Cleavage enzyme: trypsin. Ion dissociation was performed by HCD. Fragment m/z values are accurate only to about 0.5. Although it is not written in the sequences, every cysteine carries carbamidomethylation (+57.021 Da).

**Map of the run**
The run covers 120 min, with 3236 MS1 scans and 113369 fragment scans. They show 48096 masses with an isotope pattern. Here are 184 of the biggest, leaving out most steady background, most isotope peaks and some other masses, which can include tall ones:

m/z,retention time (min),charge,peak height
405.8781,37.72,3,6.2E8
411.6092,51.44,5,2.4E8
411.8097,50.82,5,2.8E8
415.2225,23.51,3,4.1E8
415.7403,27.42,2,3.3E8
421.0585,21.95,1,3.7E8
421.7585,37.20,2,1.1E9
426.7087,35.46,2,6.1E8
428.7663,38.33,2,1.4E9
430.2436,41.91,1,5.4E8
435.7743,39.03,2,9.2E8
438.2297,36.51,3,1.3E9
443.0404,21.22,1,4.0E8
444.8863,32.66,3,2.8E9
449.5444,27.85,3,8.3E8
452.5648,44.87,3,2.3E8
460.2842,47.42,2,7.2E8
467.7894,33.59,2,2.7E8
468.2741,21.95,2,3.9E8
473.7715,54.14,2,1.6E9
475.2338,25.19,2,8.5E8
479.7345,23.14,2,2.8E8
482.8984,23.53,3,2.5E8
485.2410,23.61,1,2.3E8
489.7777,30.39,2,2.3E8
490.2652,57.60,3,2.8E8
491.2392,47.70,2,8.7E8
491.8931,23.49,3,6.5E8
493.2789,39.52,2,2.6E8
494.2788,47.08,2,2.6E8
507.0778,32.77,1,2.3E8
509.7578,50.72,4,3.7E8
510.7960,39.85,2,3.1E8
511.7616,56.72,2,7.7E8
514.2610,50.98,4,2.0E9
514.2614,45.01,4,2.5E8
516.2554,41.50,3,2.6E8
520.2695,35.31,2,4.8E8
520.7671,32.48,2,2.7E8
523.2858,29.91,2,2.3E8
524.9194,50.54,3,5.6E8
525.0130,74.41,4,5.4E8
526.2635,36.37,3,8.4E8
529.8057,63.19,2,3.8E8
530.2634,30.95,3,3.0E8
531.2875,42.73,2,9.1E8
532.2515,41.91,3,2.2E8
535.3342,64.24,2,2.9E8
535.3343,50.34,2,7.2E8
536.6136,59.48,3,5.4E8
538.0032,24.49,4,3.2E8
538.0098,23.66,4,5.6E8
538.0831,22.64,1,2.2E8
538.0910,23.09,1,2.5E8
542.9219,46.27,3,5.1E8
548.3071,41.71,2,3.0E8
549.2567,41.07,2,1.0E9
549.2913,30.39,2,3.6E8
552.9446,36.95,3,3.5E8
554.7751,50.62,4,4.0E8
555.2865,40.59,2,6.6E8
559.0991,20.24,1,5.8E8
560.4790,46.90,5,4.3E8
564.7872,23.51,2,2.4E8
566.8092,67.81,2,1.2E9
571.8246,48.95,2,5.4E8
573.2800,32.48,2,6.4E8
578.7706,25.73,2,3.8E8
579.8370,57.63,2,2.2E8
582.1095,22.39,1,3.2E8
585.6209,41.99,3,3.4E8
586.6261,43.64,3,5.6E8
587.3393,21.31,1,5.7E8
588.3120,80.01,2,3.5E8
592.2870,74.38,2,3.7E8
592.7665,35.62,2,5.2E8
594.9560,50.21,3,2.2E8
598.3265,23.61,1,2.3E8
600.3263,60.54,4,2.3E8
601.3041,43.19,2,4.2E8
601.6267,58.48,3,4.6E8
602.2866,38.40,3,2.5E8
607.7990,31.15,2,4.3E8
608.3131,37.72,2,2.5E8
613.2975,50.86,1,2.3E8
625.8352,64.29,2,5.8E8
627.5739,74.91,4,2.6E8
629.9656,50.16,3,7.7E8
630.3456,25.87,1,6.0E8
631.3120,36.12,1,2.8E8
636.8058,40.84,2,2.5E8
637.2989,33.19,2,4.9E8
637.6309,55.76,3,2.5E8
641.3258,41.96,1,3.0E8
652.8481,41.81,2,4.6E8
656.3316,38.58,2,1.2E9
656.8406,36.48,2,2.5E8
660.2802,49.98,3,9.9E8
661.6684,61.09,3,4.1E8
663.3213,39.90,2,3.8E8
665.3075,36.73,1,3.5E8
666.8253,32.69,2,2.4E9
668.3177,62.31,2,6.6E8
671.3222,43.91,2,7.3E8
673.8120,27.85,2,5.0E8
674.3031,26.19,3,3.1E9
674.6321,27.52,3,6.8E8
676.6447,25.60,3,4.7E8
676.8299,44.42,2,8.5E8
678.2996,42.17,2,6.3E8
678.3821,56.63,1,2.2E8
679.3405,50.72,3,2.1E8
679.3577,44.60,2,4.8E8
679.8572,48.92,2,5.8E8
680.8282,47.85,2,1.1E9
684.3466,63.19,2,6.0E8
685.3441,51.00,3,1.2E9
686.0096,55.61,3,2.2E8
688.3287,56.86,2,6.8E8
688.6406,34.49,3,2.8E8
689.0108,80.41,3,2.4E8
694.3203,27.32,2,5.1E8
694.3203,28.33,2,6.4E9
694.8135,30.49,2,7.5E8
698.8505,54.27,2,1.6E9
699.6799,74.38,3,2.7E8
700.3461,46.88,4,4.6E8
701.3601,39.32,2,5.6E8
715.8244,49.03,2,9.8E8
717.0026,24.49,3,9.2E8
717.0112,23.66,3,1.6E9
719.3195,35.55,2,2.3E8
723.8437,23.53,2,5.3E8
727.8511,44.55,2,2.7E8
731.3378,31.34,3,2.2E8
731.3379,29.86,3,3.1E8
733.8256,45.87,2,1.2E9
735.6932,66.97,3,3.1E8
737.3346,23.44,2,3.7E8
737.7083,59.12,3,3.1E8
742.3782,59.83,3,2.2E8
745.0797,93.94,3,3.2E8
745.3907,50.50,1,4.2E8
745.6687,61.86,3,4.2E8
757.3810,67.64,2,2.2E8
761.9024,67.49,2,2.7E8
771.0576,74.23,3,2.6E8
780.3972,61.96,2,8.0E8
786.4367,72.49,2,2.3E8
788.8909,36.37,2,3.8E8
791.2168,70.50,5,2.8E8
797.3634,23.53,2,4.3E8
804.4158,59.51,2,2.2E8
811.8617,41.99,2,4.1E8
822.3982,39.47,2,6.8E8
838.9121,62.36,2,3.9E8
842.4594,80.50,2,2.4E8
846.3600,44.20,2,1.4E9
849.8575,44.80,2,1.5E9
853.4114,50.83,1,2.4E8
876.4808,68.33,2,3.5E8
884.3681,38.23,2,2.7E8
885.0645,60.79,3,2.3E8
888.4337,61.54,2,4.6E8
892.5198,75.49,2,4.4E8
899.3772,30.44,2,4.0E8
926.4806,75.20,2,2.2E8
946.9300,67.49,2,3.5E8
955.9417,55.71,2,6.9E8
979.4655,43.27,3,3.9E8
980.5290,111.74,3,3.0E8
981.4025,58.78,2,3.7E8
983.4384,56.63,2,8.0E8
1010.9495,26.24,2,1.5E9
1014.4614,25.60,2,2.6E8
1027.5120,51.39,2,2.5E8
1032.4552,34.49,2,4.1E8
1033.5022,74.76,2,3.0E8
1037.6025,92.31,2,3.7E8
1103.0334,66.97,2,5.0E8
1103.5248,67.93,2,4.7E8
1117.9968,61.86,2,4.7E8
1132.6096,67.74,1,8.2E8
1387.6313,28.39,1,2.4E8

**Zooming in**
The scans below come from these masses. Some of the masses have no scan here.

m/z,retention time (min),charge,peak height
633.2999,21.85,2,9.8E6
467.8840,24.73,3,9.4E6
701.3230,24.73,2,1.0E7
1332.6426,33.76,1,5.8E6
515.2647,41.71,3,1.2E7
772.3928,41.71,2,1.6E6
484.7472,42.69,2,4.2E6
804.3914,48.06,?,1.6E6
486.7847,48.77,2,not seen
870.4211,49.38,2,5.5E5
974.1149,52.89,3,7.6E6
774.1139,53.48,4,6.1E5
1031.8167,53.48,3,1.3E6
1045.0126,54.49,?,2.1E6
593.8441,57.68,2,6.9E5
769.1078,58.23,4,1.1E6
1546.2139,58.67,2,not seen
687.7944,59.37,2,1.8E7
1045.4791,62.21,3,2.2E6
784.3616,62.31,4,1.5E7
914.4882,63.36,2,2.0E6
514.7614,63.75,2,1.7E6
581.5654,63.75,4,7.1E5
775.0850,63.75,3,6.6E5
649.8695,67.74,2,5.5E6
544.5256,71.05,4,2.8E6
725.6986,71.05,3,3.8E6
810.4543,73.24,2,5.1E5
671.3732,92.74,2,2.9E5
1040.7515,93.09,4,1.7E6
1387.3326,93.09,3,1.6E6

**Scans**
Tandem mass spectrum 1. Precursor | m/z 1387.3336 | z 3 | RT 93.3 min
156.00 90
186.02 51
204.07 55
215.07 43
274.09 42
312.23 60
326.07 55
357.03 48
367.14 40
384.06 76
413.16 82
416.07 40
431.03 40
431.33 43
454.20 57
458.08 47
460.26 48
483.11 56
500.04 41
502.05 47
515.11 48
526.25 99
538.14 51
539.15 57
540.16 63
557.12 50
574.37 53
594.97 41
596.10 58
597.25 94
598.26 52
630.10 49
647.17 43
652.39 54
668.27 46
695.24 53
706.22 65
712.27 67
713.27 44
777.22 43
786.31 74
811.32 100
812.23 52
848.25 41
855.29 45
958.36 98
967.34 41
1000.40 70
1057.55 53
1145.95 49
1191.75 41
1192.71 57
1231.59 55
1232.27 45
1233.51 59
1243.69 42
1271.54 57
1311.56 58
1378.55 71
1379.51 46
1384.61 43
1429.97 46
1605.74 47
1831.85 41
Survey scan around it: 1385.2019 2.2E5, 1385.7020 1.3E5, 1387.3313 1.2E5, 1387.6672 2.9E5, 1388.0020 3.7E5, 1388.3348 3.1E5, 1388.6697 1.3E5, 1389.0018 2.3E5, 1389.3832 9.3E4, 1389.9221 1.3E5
Proposed sequence: DTLTISGKPEVTCVVVDVGQDDPEVQFSWFVDNVEVH (confidence 90%)
What each peak is:
156.00  y1
384.06  y3
483.11  y4
597.25  y5
712.27  y6
811.32  y7
958.36  y8
1231.59  y10
1378.55  y11
1605.74  y13
1831.85  y15
413.16  b4-H2O
526.25  b5-H2O
1384.61  b13-H2O
812.23  y7 iso1
1379.51  y11 iso1

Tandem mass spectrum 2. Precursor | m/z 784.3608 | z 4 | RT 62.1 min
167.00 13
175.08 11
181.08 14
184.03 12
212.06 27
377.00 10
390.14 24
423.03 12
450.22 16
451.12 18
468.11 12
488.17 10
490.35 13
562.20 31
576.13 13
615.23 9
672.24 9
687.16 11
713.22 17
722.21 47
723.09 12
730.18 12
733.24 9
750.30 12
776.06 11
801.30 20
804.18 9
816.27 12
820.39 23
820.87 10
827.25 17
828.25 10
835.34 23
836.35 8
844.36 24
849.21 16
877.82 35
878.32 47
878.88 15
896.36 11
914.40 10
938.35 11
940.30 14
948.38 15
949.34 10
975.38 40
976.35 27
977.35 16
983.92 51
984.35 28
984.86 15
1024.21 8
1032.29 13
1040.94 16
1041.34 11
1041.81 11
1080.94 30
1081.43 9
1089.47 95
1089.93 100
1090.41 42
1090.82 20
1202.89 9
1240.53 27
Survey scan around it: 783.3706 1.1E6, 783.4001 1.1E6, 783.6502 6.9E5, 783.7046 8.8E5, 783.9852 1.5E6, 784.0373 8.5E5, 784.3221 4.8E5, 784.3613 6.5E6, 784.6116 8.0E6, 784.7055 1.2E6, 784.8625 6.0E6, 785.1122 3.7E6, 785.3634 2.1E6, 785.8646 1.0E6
Proposed sequence: (+43.01)-HSTVFDNLPNPDDRKDYELLCGDNTR (confidence 80%) / none of these (confidence 20%)
What each peak is:
175.08  y1
390.14  y3
562.20  y5
722.21  y6
835.34  y7
948.38  y8
1240.53  y10
820.39  y13^2
878.32  y14^2
983.92  y16^2
1040.94  y17^2
1089.93  y18^2
1202.89  y20^2
181.08  b1
468.11  b4
615.23  b5
844.36  b7
488.17  y4-NH3
450.22  b4-H2O
827.25  b7-NH3
723.09  y6 iso1
828.25  b7-NH3 iso1
836.35  y7 iso1
949.34  y8 iso1

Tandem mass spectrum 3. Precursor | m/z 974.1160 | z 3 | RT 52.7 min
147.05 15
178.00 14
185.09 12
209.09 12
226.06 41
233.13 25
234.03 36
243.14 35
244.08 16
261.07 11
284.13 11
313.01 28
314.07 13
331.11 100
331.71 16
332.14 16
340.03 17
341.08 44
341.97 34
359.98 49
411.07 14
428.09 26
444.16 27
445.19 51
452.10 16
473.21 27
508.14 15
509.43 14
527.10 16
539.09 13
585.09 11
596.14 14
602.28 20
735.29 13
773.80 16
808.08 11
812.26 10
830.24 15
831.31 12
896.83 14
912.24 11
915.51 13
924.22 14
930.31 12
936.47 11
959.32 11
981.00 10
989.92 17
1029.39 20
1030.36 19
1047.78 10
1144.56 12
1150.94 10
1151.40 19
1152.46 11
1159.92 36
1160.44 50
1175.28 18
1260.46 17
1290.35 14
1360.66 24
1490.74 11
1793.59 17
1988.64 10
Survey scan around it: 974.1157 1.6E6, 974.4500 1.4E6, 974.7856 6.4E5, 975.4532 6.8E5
Proposed sequence: none found

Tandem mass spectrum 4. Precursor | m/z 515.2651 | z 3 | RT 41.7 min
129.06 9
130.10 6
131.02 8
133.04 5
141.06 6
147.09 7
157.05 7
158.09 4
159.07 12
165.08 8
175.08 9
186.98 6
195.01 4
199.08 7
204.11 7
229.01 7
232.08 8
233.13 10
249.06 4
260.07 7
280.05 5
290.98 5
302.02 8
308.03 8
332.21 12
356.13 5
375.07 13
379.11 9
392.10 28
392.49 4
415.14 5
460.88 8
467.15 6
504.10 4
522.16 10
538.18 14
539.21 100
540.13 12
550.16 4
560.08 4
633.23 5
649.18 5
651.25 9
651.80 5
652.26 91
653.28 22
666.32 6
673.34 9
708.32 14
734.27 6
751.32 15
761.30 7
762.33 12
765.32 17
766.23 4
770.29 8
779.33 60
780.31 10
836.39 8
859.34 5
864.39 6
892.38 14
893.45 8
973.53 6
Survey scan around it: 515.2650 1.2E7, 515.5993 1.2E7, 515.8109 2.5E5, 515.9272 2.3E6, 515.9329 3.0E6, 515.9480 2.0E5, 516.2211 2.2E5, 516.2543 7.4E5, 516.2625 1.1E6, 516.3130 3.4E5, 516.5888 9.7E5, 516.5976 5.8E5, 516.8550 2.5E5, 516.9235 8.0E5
Proposed sequence: IQHGNTGAILFCGR (confidence 99%)
What each peak is:
175.08  y1
232.08  y2
392.10  y3
539.21  y4
652.26  y5
765.32  y6
836.39  y7
651.80  y12^2
379.11  b3
550.16  b5
651.25  b6
708.32  b7
779.33  b8
892.38  b9
157.05  y1-H2O
375.07  y3-NH3
522.16  y4-NH3
633.23  b6-H2O
761.30  b8-H2O
762.33  b8-NH3
540.13  y4 iso1
653.28  y5 iso1
766.23  y6 iso1
780.31  b8 iso1

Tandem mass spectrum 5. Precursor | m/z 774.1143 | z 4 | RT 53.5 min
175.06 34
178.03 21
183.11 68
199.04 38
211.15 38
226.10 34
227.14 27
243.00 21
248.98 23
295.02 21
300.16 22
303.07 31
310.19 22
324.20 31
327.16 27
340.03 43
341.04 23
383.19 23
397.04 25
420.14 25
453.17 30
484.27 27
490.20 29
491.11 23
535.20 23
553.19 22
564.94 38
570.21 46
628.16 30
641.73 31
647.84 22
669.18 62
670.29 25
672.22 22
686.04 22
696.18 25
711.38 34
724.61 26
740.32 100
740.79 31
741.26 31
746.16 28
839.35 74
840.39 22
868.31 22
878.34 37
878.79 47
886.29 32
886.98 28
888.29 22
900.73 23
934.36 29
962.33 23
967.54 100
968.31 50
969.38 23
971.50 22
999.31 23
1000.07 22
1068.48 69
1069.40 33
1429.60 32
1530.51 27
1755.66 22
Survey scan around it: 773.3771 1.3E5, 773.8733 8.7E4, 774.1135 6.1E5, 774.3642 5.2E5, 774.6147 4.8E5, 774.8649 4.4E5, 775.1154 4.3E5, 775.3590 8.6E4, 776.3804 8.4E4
Proposed sequence: (+42.01)-AEPLLSEYQHQPQTSNCTGAVAVHEER (confidence 99%)
What each peak is:
175.06  y1
570.21  y4
669.18  y5
740.32  y6
839.35  y7
420.14  y7^2
967.54  y9
484.27  y9^2
1068.48  y10
535.20  y10^2
672.22  y12^2
1429.60  y13
1530.51  y14
1755.66  y16
878.79  y16^2
243.00  b2
340.03  b3
453.17  b4
327.16  b6^2
553.19  y4-NH3
670.29  y5 iso1
840.39  y7 iso1
1069.40  y10 iso1

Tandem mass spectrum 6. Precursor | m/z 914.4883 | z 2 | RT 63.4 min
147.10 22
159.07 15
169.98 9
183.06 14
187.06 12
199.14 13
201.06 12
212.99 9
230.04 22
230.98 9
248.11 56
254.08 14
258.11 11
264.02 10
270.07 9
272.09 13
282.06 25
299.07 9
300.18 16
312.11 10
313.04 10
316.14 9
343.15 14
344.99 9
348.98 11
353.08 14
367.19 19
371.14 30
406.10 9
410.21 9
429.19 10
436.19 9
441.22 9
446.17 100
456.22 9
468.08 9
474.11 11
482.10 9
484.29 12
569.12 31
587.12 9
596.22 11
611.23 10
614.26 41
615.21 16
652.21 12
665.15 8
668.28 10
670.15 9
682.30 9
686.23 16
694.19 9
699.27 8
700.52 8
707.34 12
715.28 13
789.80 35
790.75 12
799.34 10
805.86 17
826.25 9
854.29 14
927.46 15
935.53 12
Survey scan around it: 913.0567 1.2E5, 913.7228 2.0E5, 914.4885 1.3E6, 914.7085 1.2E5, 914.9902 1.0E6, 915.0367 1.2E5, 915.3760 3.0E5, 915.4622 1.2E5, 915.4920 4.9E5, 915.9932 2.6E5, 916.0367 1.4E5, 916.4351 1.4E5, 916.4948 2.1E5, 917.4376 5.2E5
Proposed sequence: LSAVISEVVSQTPAPTTQ (confidence 99%)
What each peak is:
147.10  y1
248.11  y2
348.98  y3
446.17  y4
614.26  y6
715.28  y7
201.06  b2
272.09  b3
371.14  b4
484.29  b5
799.34  b8
230.04  y2-H2O
429.19  y4-NH3
596.22  y6-H2O
183.06  b2-H2O
254.08  b3-H2O
353.08  b4-H2O
682.30  b7-H2O
343.15  a4
456.22  a5
615.21  y6 iso1

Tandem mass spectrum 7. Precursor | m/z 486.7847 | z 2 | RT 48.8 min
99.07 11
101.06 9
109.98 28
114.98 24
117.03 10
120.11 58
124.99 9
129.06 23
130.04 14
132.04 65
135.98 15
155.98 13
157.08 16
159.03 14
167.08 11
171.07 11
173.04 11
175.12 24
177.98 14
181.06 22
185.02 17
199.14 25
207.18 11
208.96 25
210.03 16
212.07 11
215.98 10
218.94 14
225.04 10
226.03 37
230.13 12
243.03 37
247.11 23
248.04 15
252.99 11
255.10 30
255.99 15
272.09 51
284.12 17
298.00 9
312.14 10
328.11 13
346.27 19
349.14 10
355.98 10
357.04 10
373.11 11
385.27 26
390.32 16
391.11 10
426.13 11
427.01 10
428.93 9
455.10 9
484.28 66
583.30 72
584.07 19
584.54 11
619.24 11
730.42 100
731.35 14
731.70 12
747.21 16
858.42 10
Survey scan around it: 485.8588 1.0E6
Proposed sequence: NQFVVIPR (confidence 99%)
What each peak is:
175.12  y1
272.09  y2
385.27  y3
484.28  y4
583.30  y5
730.42  y6
858.42  y7
243.03  b2
157.08  y1-H2O
255.10  y2-NH3
225.04  b2-H2O
226.03  b2-NH3
373.11  b3-NH3
120.11  immonium F
731.35  y6 iso1

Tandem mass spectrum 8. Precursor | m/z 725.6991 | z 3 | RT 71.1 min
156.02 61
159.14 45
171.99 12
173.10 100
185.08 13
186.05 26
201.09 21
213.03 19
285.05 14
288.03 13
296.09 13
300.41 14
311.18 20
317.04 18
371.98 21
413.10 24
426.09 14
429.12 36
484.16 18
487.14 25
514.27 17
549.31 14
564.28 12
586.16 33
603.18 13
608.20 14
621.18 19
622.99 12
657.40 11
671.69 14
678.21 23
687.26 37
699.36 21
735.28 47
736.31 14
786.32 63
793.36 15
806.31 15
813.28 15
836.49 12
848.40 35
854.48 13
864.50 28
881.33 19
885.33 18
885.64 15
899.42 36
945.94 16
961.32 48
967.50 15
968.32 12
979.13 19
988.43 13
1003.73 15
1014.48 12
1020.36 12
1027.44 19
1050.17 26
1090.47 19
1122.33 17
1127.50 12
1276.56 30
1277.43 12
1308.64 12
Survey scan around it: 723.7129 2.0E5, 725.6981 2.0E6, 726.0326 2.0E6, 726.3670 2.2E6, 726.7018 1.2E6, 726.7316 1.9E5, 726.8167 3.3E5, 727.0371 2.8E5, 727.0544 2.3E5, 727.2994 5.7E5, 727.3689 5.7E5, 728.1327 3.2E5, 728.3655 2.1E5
Proposed sequence: TVGGKEDVIWELLNHAQEH (confidence 99%)
What each peak is:
156.02  y1
285.05  y2
413.10  y3
484.16  y4
621.18  y5
311.18  y5^2
735.28  y6
848.40  y7
961.32  y8
1090.47  y9
1276.56  y10
988.43  y17^2
201.09  b2
687.26  b7
786.32  b8
899.42  b9
945.94  b17^2
603.18  y5-H2O
793.36  y13-H2O^2
173.10  a2
159.14  immonium W
736.31  y6 iso1
1277.43  y10 iso1

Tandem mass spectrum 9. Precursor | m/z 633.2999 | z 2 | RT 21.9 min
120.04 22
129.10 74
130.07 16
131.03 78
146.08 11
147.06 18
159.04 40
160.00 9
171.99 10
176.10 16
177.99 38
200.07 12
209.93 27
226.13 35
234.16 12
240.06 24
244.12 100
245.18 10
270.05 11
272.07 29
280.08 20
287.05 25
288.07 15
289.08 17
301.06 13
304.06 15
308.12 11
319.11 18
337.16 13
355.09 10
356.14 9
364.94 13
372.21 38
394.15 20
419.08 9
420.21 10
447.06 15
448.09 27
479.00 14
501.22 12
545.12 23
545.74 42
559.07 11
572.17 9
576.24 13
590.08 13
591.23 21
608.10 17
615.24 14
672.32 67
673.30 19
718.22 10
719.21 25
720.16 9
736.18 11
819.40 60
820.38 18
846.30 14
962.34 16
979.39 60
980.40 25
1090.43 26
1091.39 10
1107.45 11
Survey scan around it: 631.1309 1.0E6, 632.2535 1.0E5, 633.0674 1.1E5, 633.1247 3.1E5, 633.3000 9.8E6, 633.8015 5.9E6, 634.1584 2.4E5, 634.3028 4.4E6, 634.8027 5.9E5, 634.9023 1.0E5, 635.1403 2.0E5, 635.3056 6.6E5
Proposed sequence: SAQCFGNEKPK (confidence 99%)
What each peak is:
147.06  y1
244.12  y2
372.21  y3
501.22  y4
615.24  y5
308.12  y5^2
672.32  y6
819.40  y7
979.39  y8
1107.45  y9
159.04  b2
287.05  b3
447.06  b4
129.10  y1-H2O
226.13  y2-H2O
1090.43  y9-NH3
270.05  b3-NH3
576.24  b5-H2O
131.03  a2
419.08  a4
120.04  immonium F
673.30  y6 iso1
820.38  y7 iso1
980.40  y8 iso1
1091.39  y9-NH3 iso1

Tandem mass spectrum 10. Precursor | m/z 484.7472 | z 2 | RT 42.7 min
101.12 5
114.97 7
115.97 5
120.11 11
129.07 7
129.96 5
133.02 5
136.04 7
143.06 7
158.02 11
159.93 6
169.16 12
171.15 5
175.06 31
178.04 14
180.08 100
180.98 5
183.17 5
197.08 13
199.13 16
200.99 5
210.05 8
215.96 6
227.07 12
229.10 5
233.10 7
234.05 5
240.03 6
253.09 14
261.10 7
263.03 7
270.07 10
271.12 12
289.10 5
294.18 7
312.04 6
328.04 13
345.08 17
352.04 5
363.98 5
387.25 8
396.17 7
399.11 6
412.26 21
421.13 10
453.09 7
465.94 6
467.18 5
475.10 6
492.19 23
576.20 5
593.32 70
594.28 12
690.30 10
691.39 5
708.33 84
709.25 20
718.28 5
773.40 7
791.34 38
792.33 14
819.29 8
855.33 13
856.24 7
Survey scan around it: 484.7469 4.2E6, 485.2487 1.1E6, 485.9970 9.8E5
Proposed sequence: LM(+15.99)DTFGIR (confidence 99%)
What each peak is:
175.06  y1
345.08  y3
492.19  y4
593.32  y5
708.33  y6
855.33  y7
261.10  b2
158.02  y1-NH3
270.07  y2-H2O
271.12  y2-NH3
576.20  y5-NH3
690.30  y6-H2O
233.10  a2
120.11  immonium F
594.28  y5 iso1
691.39  y6-H2O iso1
709.25  y6 iso1
856.24  y7 iso1

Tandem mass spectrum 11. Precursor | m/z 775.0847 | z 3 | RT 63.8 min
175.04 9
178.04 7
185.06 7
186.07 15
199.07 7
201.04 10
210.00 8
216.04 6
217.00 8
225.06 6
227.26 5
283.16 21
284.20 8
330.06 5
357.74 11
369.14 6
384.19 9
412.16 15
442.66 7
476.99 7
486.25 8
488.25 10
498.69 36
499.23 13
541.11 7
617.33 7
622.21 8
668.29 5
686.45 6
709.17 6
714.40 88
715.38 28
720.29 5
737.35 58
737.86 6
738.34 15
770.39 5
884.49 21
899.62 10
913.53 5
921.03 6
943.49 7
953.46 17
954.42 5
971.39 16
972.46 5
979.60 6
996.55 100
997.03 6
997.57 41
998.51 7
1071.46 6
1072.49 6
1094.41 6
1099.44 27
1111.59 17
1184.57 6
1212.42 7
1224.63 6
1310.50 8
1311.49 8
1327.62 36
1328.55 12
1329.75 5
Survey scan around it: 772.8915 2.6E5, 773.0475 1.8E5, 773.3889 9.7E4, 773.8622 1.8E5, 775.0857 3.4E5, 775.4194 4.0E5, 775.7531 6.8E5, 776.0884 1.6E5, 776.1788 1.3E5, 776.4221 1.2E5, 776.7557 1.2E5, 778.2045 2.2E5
Proposed sequence: RPSAPIDFSQIDPGKPESILR (confidence 99%)
What each peak is:
175.04  y1
201.04  y3^2
488.25  y4
617.33  y5
714.40  y6
357.74  y6^2
996.55  y9
498.69  y9^2
1111.59  y10
1224.63  y11
412.16  b4
622.21  b6
737.35  b7
369.14  b7^2
884.49  b8
442.66  b8^2
971.39  b9
486.25  b9^2
1099.44  b10
1327.62  b12
979.60  y9-NH3
943.49  a9
384.19  y3-NH3 or a4
899.62  y8 or y16-NH3^2
715.38  y6 iso1
972.46  b9 iso1
1328.55  b12 iso1

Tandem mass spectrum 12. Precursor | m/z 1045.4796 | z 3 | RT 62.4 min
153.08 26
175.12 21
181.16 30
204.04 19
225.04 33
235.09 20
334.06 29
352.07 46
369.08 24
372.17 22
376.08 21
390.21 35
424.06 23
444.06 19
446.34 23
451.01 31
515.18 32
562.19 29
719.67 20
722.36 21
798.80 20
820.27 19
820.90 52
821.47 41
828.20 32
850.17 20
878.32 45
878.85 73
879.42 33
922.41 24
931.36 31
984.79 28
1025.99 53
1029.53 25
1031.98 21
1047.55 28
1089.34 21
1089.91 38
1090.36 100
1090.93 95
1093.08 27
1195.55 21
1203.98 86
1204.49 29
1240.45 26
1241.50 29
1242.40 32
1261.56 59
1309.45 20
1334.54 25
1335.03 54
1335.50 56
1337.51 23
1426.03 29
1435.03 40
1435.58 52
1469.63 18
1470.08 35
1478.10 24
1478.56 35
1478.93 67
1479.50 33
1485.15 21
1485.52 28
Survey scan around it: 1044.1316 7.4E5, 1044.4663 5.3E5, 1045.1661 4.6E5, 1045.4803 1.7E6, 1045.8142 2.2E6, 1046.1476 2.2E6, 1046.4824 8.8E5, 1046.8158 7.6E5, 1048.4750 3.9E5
Proposed sequence: (+43.01)-HSTVFDNLPNPDDRKDYELLCGDNTR (confidence 30%) / none of these (confidence 70%)
What each peak is:
175.12  y1
390.21  y3
562.19  y5
722.36  y6
1240.45  y10
820.27  y13^2
878.32  y14^2
1089.91  y18^2
1334.54  y22^2
1478.10  y25^2
181.16  b1
369.08  b3
235.09  b4^2
1029.53  b17^2
372.17  y3-H2O
1337.51  y11-H2O
1031.98  y17-H2O^2
153.08  a1

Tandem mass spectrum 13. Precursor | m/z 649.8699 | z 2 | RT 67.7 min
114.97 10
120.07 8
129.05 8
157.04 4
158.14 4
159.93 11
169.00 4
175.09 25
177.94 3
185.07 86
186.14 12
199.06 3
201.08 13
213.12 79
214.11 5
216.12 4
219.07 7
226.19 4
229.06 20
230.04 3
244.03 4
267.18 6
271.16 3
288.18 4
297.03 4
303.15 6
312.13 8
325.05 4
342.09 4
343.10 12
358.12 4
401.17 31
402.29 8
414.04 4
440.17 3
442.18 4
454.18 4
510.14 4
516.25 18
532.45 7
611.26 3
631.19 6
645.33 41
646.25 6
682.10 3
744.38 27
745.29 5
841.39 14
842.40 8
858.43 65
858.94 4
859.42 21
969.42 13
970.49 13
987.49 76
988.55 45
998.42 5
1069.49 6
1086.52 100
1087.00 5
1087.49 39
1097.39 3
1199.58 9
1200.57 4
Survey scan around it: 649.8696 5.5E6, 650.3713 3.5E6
Proposed sequence: VLVENVEDLIR (confidence 99%)
What each peak is:
175.09  y1
288.18  y2
401.17  y3
516.25  y4
645.33  y5
744.38  y6
858.43  y7
987.49  y8
1086.52  y9
1199.58  y10
213.12  b2
312.13  b3
157.04  y1-H2O
271.16  y2-NH3
841.39  y7-NH3
969.42  y8-H2O
1069.49  y9-NH3
185.07  a2
402.29  y3 iso1
646.25  y5 iso1
745.29  y6 iso1
842.40  y7-NH3 iso1
988.55  y8 iso1
1200.57  y10 iso1

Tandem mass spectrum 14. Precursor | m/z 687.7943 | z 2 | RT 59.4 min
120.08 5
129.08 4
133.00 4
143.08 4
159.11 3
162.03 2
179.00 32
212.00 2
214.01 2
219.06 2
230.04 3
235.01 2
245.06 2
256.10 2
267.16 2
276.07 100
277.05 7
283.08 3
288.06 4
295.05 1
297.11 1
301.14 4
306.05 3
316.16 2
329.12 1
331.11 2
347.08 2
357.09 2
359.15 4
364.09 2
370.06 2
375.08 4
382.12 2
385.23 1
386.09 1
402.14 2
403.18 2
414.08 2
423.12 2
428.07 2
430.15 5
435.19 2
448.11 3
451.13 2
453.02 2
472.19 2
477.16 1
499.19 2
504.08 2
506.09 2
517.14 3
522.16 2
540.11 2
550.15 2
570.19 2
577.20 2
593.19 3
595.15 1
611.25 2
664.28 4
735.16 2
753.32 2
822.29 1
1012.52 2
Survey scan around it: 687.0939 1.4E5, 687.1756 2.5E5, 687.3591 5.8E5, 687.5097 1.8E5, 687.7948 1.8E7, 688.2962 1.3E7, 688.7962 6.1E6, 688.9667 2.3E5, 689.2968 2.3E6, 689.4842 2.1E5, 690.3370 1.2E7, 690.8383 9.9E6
Proposed sequence: AAASFFSASCVPC (confidence 99%)
What each peak is:
179.00  y1
276.07  y2
375.08  y3
143.08  b2
214.01  b3
301.14  b4
448.11  b5
162.03  y1-NH3
357.09  y3-H2O
517.14  y4-H2O
283.08  b4-H2O
430.15  b5-H2O
664.28  b7-H2O
120.08  immonium F

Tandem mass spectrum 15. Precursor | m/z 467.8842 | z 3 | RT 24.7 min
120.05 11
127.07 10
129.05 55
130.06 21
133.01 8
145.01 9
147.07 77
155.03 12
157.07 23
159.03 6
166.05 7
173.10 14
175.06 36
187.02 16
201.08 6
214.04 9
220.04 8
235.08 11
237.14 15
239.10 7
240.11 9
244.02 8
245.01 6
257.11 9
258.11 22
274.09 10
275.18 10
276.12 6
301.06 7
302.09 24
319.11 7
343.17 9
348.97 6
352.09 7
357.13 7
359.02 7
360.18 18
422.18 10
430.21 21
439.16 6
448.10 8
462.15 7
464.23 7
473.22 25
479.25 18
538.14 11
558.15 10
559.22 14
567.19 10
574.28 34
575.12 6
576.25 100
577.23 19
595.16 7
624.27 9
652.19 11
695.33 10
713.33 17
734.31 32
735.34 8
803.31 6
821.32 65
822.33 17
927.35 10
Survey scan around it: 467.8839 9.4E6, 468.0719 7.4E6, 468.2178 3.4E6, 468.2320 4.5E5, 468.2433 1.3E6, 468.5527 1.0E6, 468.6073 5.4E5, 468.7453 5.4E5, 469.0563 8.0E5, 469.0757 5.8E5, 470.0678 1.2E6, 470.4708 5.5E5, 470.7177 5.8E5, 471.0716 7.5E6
Proposed sequence: SSGGGEDVHPGFQK (confidence 99%)
What each peak is:
147.07  y1
275.18  y2
422.18  y3
479.25  y4
240.11  y4^2
576.25  y5
713.33  y6
357.13  y6^2
927.35  y8
464.23  y8^2
175.06  b2
129.05  y1-H2O
257.11  y2-H2O
258.11  y2-NH3
559.22  y5-NH3
695.33  y6-H2O
157.07  b2-H2O
214.04  b3-H2O
120.05  immonium F
577.23  y5 iso1

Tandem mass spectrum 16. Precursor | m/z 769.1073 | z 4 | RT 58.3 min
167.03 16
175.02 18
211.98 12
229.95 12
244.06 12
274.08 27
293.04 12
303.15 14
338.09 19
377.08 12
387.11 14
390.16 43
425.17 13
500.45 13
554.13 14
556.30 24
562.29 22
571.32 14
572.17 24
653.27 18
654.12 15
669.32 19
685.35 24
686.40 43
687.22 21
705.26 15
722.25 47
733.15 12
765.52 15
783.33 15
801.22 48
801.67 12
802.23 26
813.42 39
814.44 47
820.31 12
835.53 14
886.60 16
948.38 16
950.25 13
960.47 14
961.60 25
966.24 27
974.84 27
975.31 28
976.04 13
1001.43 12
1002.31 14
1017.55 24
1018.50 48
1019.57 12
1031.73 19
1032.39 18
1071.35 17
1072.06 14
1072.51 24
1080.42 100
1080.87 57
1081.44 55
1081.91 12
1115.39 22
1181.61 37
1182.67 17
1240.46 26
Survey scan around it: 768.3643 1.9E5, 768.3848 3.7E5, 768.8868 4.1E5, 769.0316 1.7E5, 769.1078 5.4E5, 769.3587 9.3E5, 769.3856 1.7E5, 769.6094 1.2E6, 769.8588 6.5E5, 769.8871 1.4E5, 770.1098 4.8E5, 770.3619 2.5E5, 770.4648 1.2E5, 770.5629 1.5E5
Proposed sequence: HSTVFDNLPNPD(-18.01)DRKDYELLCGDNTR (confidence 60%) / HSTVFDNLPNPDD(-18.01)RKDYELLCGDNTR (confidence 25%) / HSTVFDNLPNPDDRKD(-18.01)YELLCGDNTR (confidence 5%) / none of these (confidence 10%)
The fragments leave the site open.
What each peak is for the first candidate:
175.02  y1
390.16  y3
562.29  y5
722.25  y6
948.38  y8
1240.46  y10
820.31  y13^2
974.84  y16^2
1032.39  y17^2
1080.42  y18^2
425.17  b4
572.17  b5
801.22  b7
783.33  b7-H2O

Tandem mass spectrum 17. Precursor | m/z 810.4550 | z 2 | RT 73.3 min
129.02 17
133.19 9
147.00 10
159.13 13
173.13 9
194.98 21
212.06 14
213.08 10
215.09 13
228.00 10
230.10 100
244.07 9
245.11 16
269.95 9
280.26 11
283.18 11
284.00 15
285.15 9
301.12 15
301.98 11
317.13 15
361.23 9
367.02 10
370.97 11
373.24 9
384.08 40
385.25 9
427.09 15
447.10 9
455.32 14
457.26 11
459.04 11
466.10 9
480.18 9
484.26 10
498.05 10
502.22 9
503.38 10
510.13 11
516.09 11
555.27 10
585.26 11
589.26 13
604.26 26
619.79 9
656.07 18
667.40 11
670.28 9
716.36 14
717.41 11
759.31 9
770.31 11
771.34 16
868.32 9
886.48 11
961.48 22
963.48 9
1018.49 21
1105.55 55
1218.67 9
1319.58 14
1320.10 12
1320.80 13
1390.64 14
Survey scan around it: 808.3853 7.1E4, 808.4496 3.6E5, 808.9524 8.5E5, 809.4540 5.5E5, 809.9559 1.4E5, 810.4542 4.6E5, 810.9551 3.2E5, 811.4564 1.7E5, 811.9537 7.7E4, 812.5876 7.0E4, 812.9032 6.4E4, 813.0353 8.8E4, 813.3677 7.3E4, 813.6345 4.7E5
Proposed sequence: TQATLSGPFLTSVLGK (confidence 99%)
What each peak is:
147.00  y1
317.13  y3
503.38  y5
604.26  y6
717.41  y7
961.48  y9
1018.49  y10
1105.55  y11
1218.67  y12
1319.58  y13
1390.64  y14
230.10  b2
301.12  b3
129.02  y1-H2O
212.06  b2-H2O
284.00  b3-NH3
384.08  b4-H2O
585.26  b6-NH3
385.25  b4-H2O iso1

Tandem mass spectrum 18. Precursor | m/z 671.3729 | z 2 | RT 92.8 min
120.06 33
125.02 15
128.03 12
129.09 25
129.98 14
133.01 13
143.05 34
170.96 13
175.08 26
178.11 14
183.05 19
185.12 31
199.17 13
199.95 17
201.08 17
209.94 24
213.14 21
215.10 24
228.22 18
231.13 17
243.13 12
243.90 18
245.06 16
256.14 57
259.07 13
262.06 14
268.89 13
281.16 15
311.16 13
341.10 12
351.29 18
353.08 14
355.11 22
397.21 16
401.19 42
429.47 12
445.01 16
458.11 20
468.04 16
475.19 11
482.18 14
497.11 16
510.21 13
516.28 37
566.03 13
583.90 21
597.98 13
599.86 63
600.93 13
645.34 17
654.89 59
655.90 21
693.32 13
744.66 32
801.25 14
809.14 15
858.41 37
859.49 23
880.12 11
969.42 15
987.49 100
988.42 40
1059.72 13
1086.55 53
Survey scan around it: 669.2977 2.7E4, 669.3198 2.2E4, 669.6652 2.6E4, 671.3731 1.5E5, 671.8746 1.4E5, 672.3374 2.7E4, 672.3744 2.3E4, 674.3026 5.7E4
Relative to scan 13, the neutral mass is about 43.01 Da heavier. Shared peaks include that scan's y1, y3, y4, y5, y7, y8 and y9. Shifted by that mass: scan 13's b2 to 256.14, b3 to 355.11.
Proposed sequence: (+43.01)-VLVENVEDLIR (confidence 85%) / none of these (confidence 15%)
What each peak is:
175.08  y1
401.19  y3
516.28  y4
645.34  y5
858.41  y7
987.49  y8
1086.55  y9
143.05  b1
256.14  b2
355.11  b3
969.42  y8-H2O
228.22  a2
859.49  y7 iso1
988.42  y8 iso1

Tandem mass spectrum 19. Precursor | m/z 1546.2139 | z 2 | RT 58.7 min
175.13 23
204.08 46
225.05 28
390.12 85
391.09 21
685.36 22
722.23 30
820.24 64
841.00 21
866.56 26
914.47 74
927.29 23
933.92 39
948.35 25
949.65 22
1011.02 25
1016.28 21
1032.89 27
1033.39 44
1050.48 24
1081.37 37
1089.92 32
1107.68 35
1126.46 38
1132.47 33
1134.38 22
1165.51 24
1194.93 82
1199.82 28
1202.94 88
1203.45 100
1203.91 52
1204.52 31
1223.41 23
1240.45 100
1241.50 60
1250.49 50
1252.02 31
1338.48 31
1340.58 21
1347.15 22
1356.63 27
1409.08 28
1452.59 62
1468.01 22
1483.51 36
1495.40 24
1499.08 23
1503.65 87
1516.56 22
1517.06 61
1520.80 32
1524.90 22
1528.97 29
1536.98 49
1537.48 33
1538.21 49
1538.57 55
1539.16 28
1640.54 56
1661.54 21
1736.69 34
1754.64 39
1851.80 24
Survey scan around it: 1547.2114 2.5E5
Proposed sequence: HSTVFDNLPNPDDRKDYELLCGDNTR (confidence 99%)
What each peak is:
175.13  y1
390.12  y3
722.23  y6
948.35  y8
1240.45  y10
1483.51  y12
820.24  y13^2
1754.64  y14
1089.92  y18^2
1203.45  y20^2
225.05  b2
914.47  b8
1452.59  b13
1736.69  b15
1851.80  b16
1223.41  y10-NH3
1536.98  parent-H2O^2
391.09  y3 iso1
1241.50  y10 iso1

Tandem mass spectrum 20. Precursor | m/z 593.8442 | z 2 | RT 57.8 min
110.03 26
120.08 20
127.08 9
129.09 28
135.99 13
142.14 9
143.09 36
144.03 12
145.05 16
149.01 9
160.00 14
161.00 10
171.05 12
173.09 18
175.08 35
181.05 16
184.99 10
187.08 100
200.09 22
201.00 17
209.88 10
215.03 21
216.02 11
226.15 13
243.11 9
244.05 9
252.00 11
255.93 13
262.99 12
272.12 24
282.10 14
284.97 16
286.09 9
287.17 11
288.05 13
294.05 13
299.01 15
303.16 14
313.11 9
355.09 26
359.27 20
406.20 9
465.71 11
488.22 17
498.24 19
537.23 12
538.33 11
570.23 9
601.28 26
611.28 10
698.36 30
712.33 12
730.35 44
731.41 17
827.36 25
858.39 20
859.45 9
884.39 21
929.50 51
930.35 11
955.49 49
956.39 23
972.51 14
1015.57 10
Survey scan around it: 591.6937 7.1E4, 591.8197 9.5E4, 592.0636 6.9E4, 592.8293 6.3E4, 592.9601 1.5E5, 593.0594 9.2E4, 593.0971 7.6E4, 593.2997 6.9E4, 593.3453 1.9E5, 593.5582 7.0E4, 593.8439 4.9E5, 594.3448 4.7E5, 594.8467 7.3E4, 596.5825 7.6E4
Proposed sequence: (+43.01)-TLAKELEALR (confidence 80%) / none of these (confidence 20%)
What each peak is:
175.08  y1
288.05  y2
359.27  y3
488.22  y4
601.28  y5
730.35  y6
858.39  y7
929.50  y8
145.05  b1
712.33  y6-H2O
731.41  y6 iso1
859.45  y7 iso1
930.35  y8 iso1

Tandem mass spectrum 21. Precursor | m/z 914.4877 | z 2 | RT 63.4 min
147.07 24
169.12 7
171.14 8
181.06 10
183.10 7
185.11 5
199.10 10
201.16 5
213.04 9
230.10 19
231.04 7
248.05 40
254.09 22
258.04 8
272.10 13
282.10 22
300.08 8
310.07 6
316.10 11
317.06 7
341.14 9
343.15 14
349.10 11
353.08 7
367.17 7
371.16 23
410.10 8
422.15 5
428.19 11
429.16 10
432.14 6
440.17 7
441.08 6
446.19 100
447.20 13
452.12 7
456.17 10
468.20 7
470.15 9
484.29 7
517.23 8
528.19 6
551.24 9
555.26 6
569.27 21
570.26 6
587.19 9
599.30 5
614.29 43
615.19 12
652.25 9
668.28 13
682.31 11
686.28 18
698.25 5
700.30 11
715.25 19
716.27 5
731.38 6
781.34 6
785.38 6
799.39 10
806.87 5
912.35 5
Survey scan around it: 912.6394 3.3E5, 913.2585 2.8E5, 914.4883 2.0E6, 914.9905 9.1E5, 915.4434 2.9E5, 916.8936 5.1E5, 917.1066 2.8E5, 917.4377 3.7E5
Same precursor as scan 6 and at about the same time. The peaks in common include that scan's b5, b8, y1, y2, y3, y4, y6 and y7.
Proposed sequence: LSAVISEVVSQTPAPTTQ (confidence 99%)
What each peak is:
147.07  y1
248.05  y2
349.10  y3
446.19  y4
517.23  y5
614.29  y6
715.25  y7
201.16  b2
272.10  b3
371.16  b4
484.29  b5
700.30  b7
799.39  b8
428.19  y4-H2O
698.25  y7-NH3
912.35  y9-H2O
183.10  b2-H2O
254.09  b3-H2O
353.08  b4-H2O
682.31  b7-H2O
781.34  b8-H2O
343.15  a4
456.17  a5
447.20  y4 iso1
615.19  y6 iso1
716.27  y7 iso1

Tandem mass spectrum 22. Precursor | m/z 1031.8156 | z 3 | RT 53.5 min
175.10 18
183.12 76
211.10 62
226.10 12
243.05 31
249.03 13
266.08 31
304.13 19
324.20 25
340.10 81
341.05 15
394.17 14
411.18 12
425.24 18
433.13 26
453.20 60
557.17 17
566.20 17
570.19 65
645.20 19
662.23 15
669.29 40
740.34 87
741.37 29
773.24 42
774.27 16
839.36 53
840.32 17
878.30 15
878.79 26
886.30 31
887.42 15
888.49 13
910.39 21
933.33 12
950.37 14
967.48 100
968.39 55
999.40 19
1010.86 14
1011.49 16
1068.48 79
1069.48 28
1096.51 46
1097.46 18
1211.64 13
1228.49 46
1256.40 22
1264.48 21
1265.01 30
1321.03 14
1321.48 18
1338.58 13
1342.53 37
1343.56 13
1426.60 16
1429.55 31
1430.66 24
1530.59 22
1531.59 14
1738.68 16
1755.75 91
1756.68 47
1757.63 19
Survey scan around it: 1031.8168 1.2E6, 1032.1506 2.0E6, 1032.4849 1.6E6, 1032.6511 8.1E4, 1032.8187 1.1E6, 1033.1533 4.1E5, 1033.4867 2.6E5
The same neutral mass as scan 5, at another charge and at about the same time. Shared peaks include that scan's y6, y7, y9, y10, y13, y14, y16 and y16^2.
Proposed sequence: (+42.01)-AEPLLSEYQHQPQTSNCTGAVAVHEER (confidence 99%)
What each peak is:
175.10  y1
304.13  y2
433.13  y3
570.19  y4
669.29  y5
740.34  y6
839.36  y7
910.39  y8
967.48  y9
1068.48  y10
1228.49  y11
1342.53  y12
1429.55  y13
1530.59  y14
1755.75  y16
878.79  y16^2
1010.86  y18^2
1265.01  y22^2
1321.03  y23^2
1426.60  y25^2
243.05  b2
340.10  b3
453.20  b4
566.20  b5
1338.58  b11
950.37  y9-NH3
1738.68  y16-NH3
933.33  b16^2 or y17-H2O^2
741.37  y6 iso1
840.32  y7 iso1
968.39  y9 iso1
1069.48  y10 iso1
1343.56  y12 iso1
1430.66  y13 iso1
1531.59  y14 iso1
1756.68  y16 iso1

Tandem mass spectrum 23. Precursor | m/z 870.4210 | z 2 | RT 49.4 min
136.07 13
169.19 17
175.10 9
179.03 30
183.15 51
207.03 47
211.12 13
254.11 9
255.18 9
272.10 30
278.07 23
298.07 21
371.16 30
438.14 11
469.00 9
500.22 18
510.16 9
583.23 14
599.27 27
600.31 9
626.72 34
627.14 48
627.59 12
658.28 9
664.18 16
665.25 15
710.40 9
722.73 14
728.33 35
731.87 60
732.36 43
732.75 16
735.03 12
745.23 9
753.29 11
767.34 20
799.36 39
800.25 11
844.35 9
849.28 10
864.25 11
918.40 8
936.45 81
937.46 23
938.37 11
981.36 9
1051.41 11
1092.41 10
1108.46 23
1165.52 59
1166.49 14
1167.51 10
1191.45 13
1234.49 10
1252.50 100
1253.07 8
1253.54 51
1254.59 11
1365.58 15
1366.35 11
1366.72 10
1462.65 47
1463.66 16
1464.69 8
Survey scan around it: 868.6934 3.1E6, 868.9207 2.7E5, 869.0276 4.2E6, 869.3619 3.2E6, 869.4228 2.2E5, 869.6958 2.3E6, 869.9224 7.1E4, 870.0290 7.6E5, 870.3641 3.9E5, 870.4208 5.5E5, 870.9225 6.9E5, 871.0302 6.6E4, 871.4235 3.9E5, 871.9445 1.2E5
Proposed sequence: (+43.01)-YAPISGGDHAEVEVPR (confidence 90%)
What each peak is:
175.10  y1
272.10  y2
371.16  y3
500.22  y4
599.27  y5
728.33  y6
799.36  y7
936.45  y8
1051.41  y9
1108.46  y10
1165.52  y11
583.23  y11^2
1252.50  y12
627.14  y12^2
1365.58  y13
1462.65  y14
731.87  y14^2
767.34  y15^2
207.03  b1
278.07  b2
254.11  y2-H2O
710.40  y6-H2O
918.40  y8-H2O
1234.49  y12-H2O
179.03  a1
136.07  immonium Y
600.31  y5 iso1
800.25  y7 iso1
937.46  y8 iso1
1166.49  y11 iso1
1463.66  y14 iso1

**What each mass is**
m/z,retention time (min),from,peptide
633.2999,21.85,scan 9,SAQCFGNEKPK
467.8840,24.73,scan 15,SSGGGEDVHPGFQK
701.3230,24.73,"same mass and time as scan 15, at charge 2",SSGGGEDVHPGFQK
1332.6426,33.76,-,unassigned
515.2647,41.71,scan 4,IQHGNTGAILFCGR
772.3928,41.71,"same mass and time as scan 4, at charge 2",IQHGNTGAILFCGR
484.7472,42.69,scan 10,LM(+15.99)DTFGIR
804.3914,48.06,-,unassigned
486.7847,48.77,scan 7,NQFVVIPR
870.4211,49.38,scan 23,(+43.01)-YAPISGGDHAEVEVPR
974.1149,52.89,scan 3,unassigned
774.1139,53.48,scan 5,(+42.01)-AEPLLSEYQHQPQTSNCTGAVAVHEER
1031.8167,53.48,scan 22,(+42.01)-AEPLLSEYQHQPQTSNCTGAVAVHEER
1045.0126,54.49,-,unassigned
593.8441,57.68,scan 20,(+43.01)-TLAKELEALR (uncertain)
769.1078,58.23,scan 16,HSTVFDNLPNPD(-18.01)DRKDYELLCGDNTR (site uncertain)
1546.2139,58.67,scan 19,HSTVFDNLPNPDDRKDYELLCGDNTR
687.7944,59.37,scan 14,AAASFFSASCVPC
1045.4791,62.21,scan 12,(+43.01)-HSTVFDNLPNPDDRKDYELLCGDNTR (only a guess)
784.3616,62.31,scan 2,(+43.01)-HSTVFDNLPNPDDRKDYELLCGDNTR (uncertain)
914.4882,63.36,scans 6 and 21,LSAVISEVVSQTPAPTTQ
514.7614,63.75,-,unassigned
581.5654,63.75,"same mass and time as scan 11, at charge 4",RPSAPIDFSQIDPGKPESILR
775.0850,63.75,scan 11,RPSAPIDFSQIDPGKPESILR
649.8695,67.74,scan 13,VLVENVEDLIR
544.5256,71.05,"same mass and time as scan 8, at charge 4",TVGGKEDVIWELLNHAQEH
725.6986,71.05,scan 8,TVGGKEDVIWELLNHAQEH
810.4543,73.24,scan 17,TQATLSGPFLTSVLGK
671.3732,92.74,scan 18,(+43.01)-VLVENVEDLIR
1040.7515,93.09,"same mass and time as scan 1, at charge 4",DTLTISGKPEVTCVVVDVGQDDPEVQFSWFVDNVEVH
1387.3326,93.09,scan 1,DTLTISGKPEVTCVVVDVGQDDPEVQFSWFVDNVEVH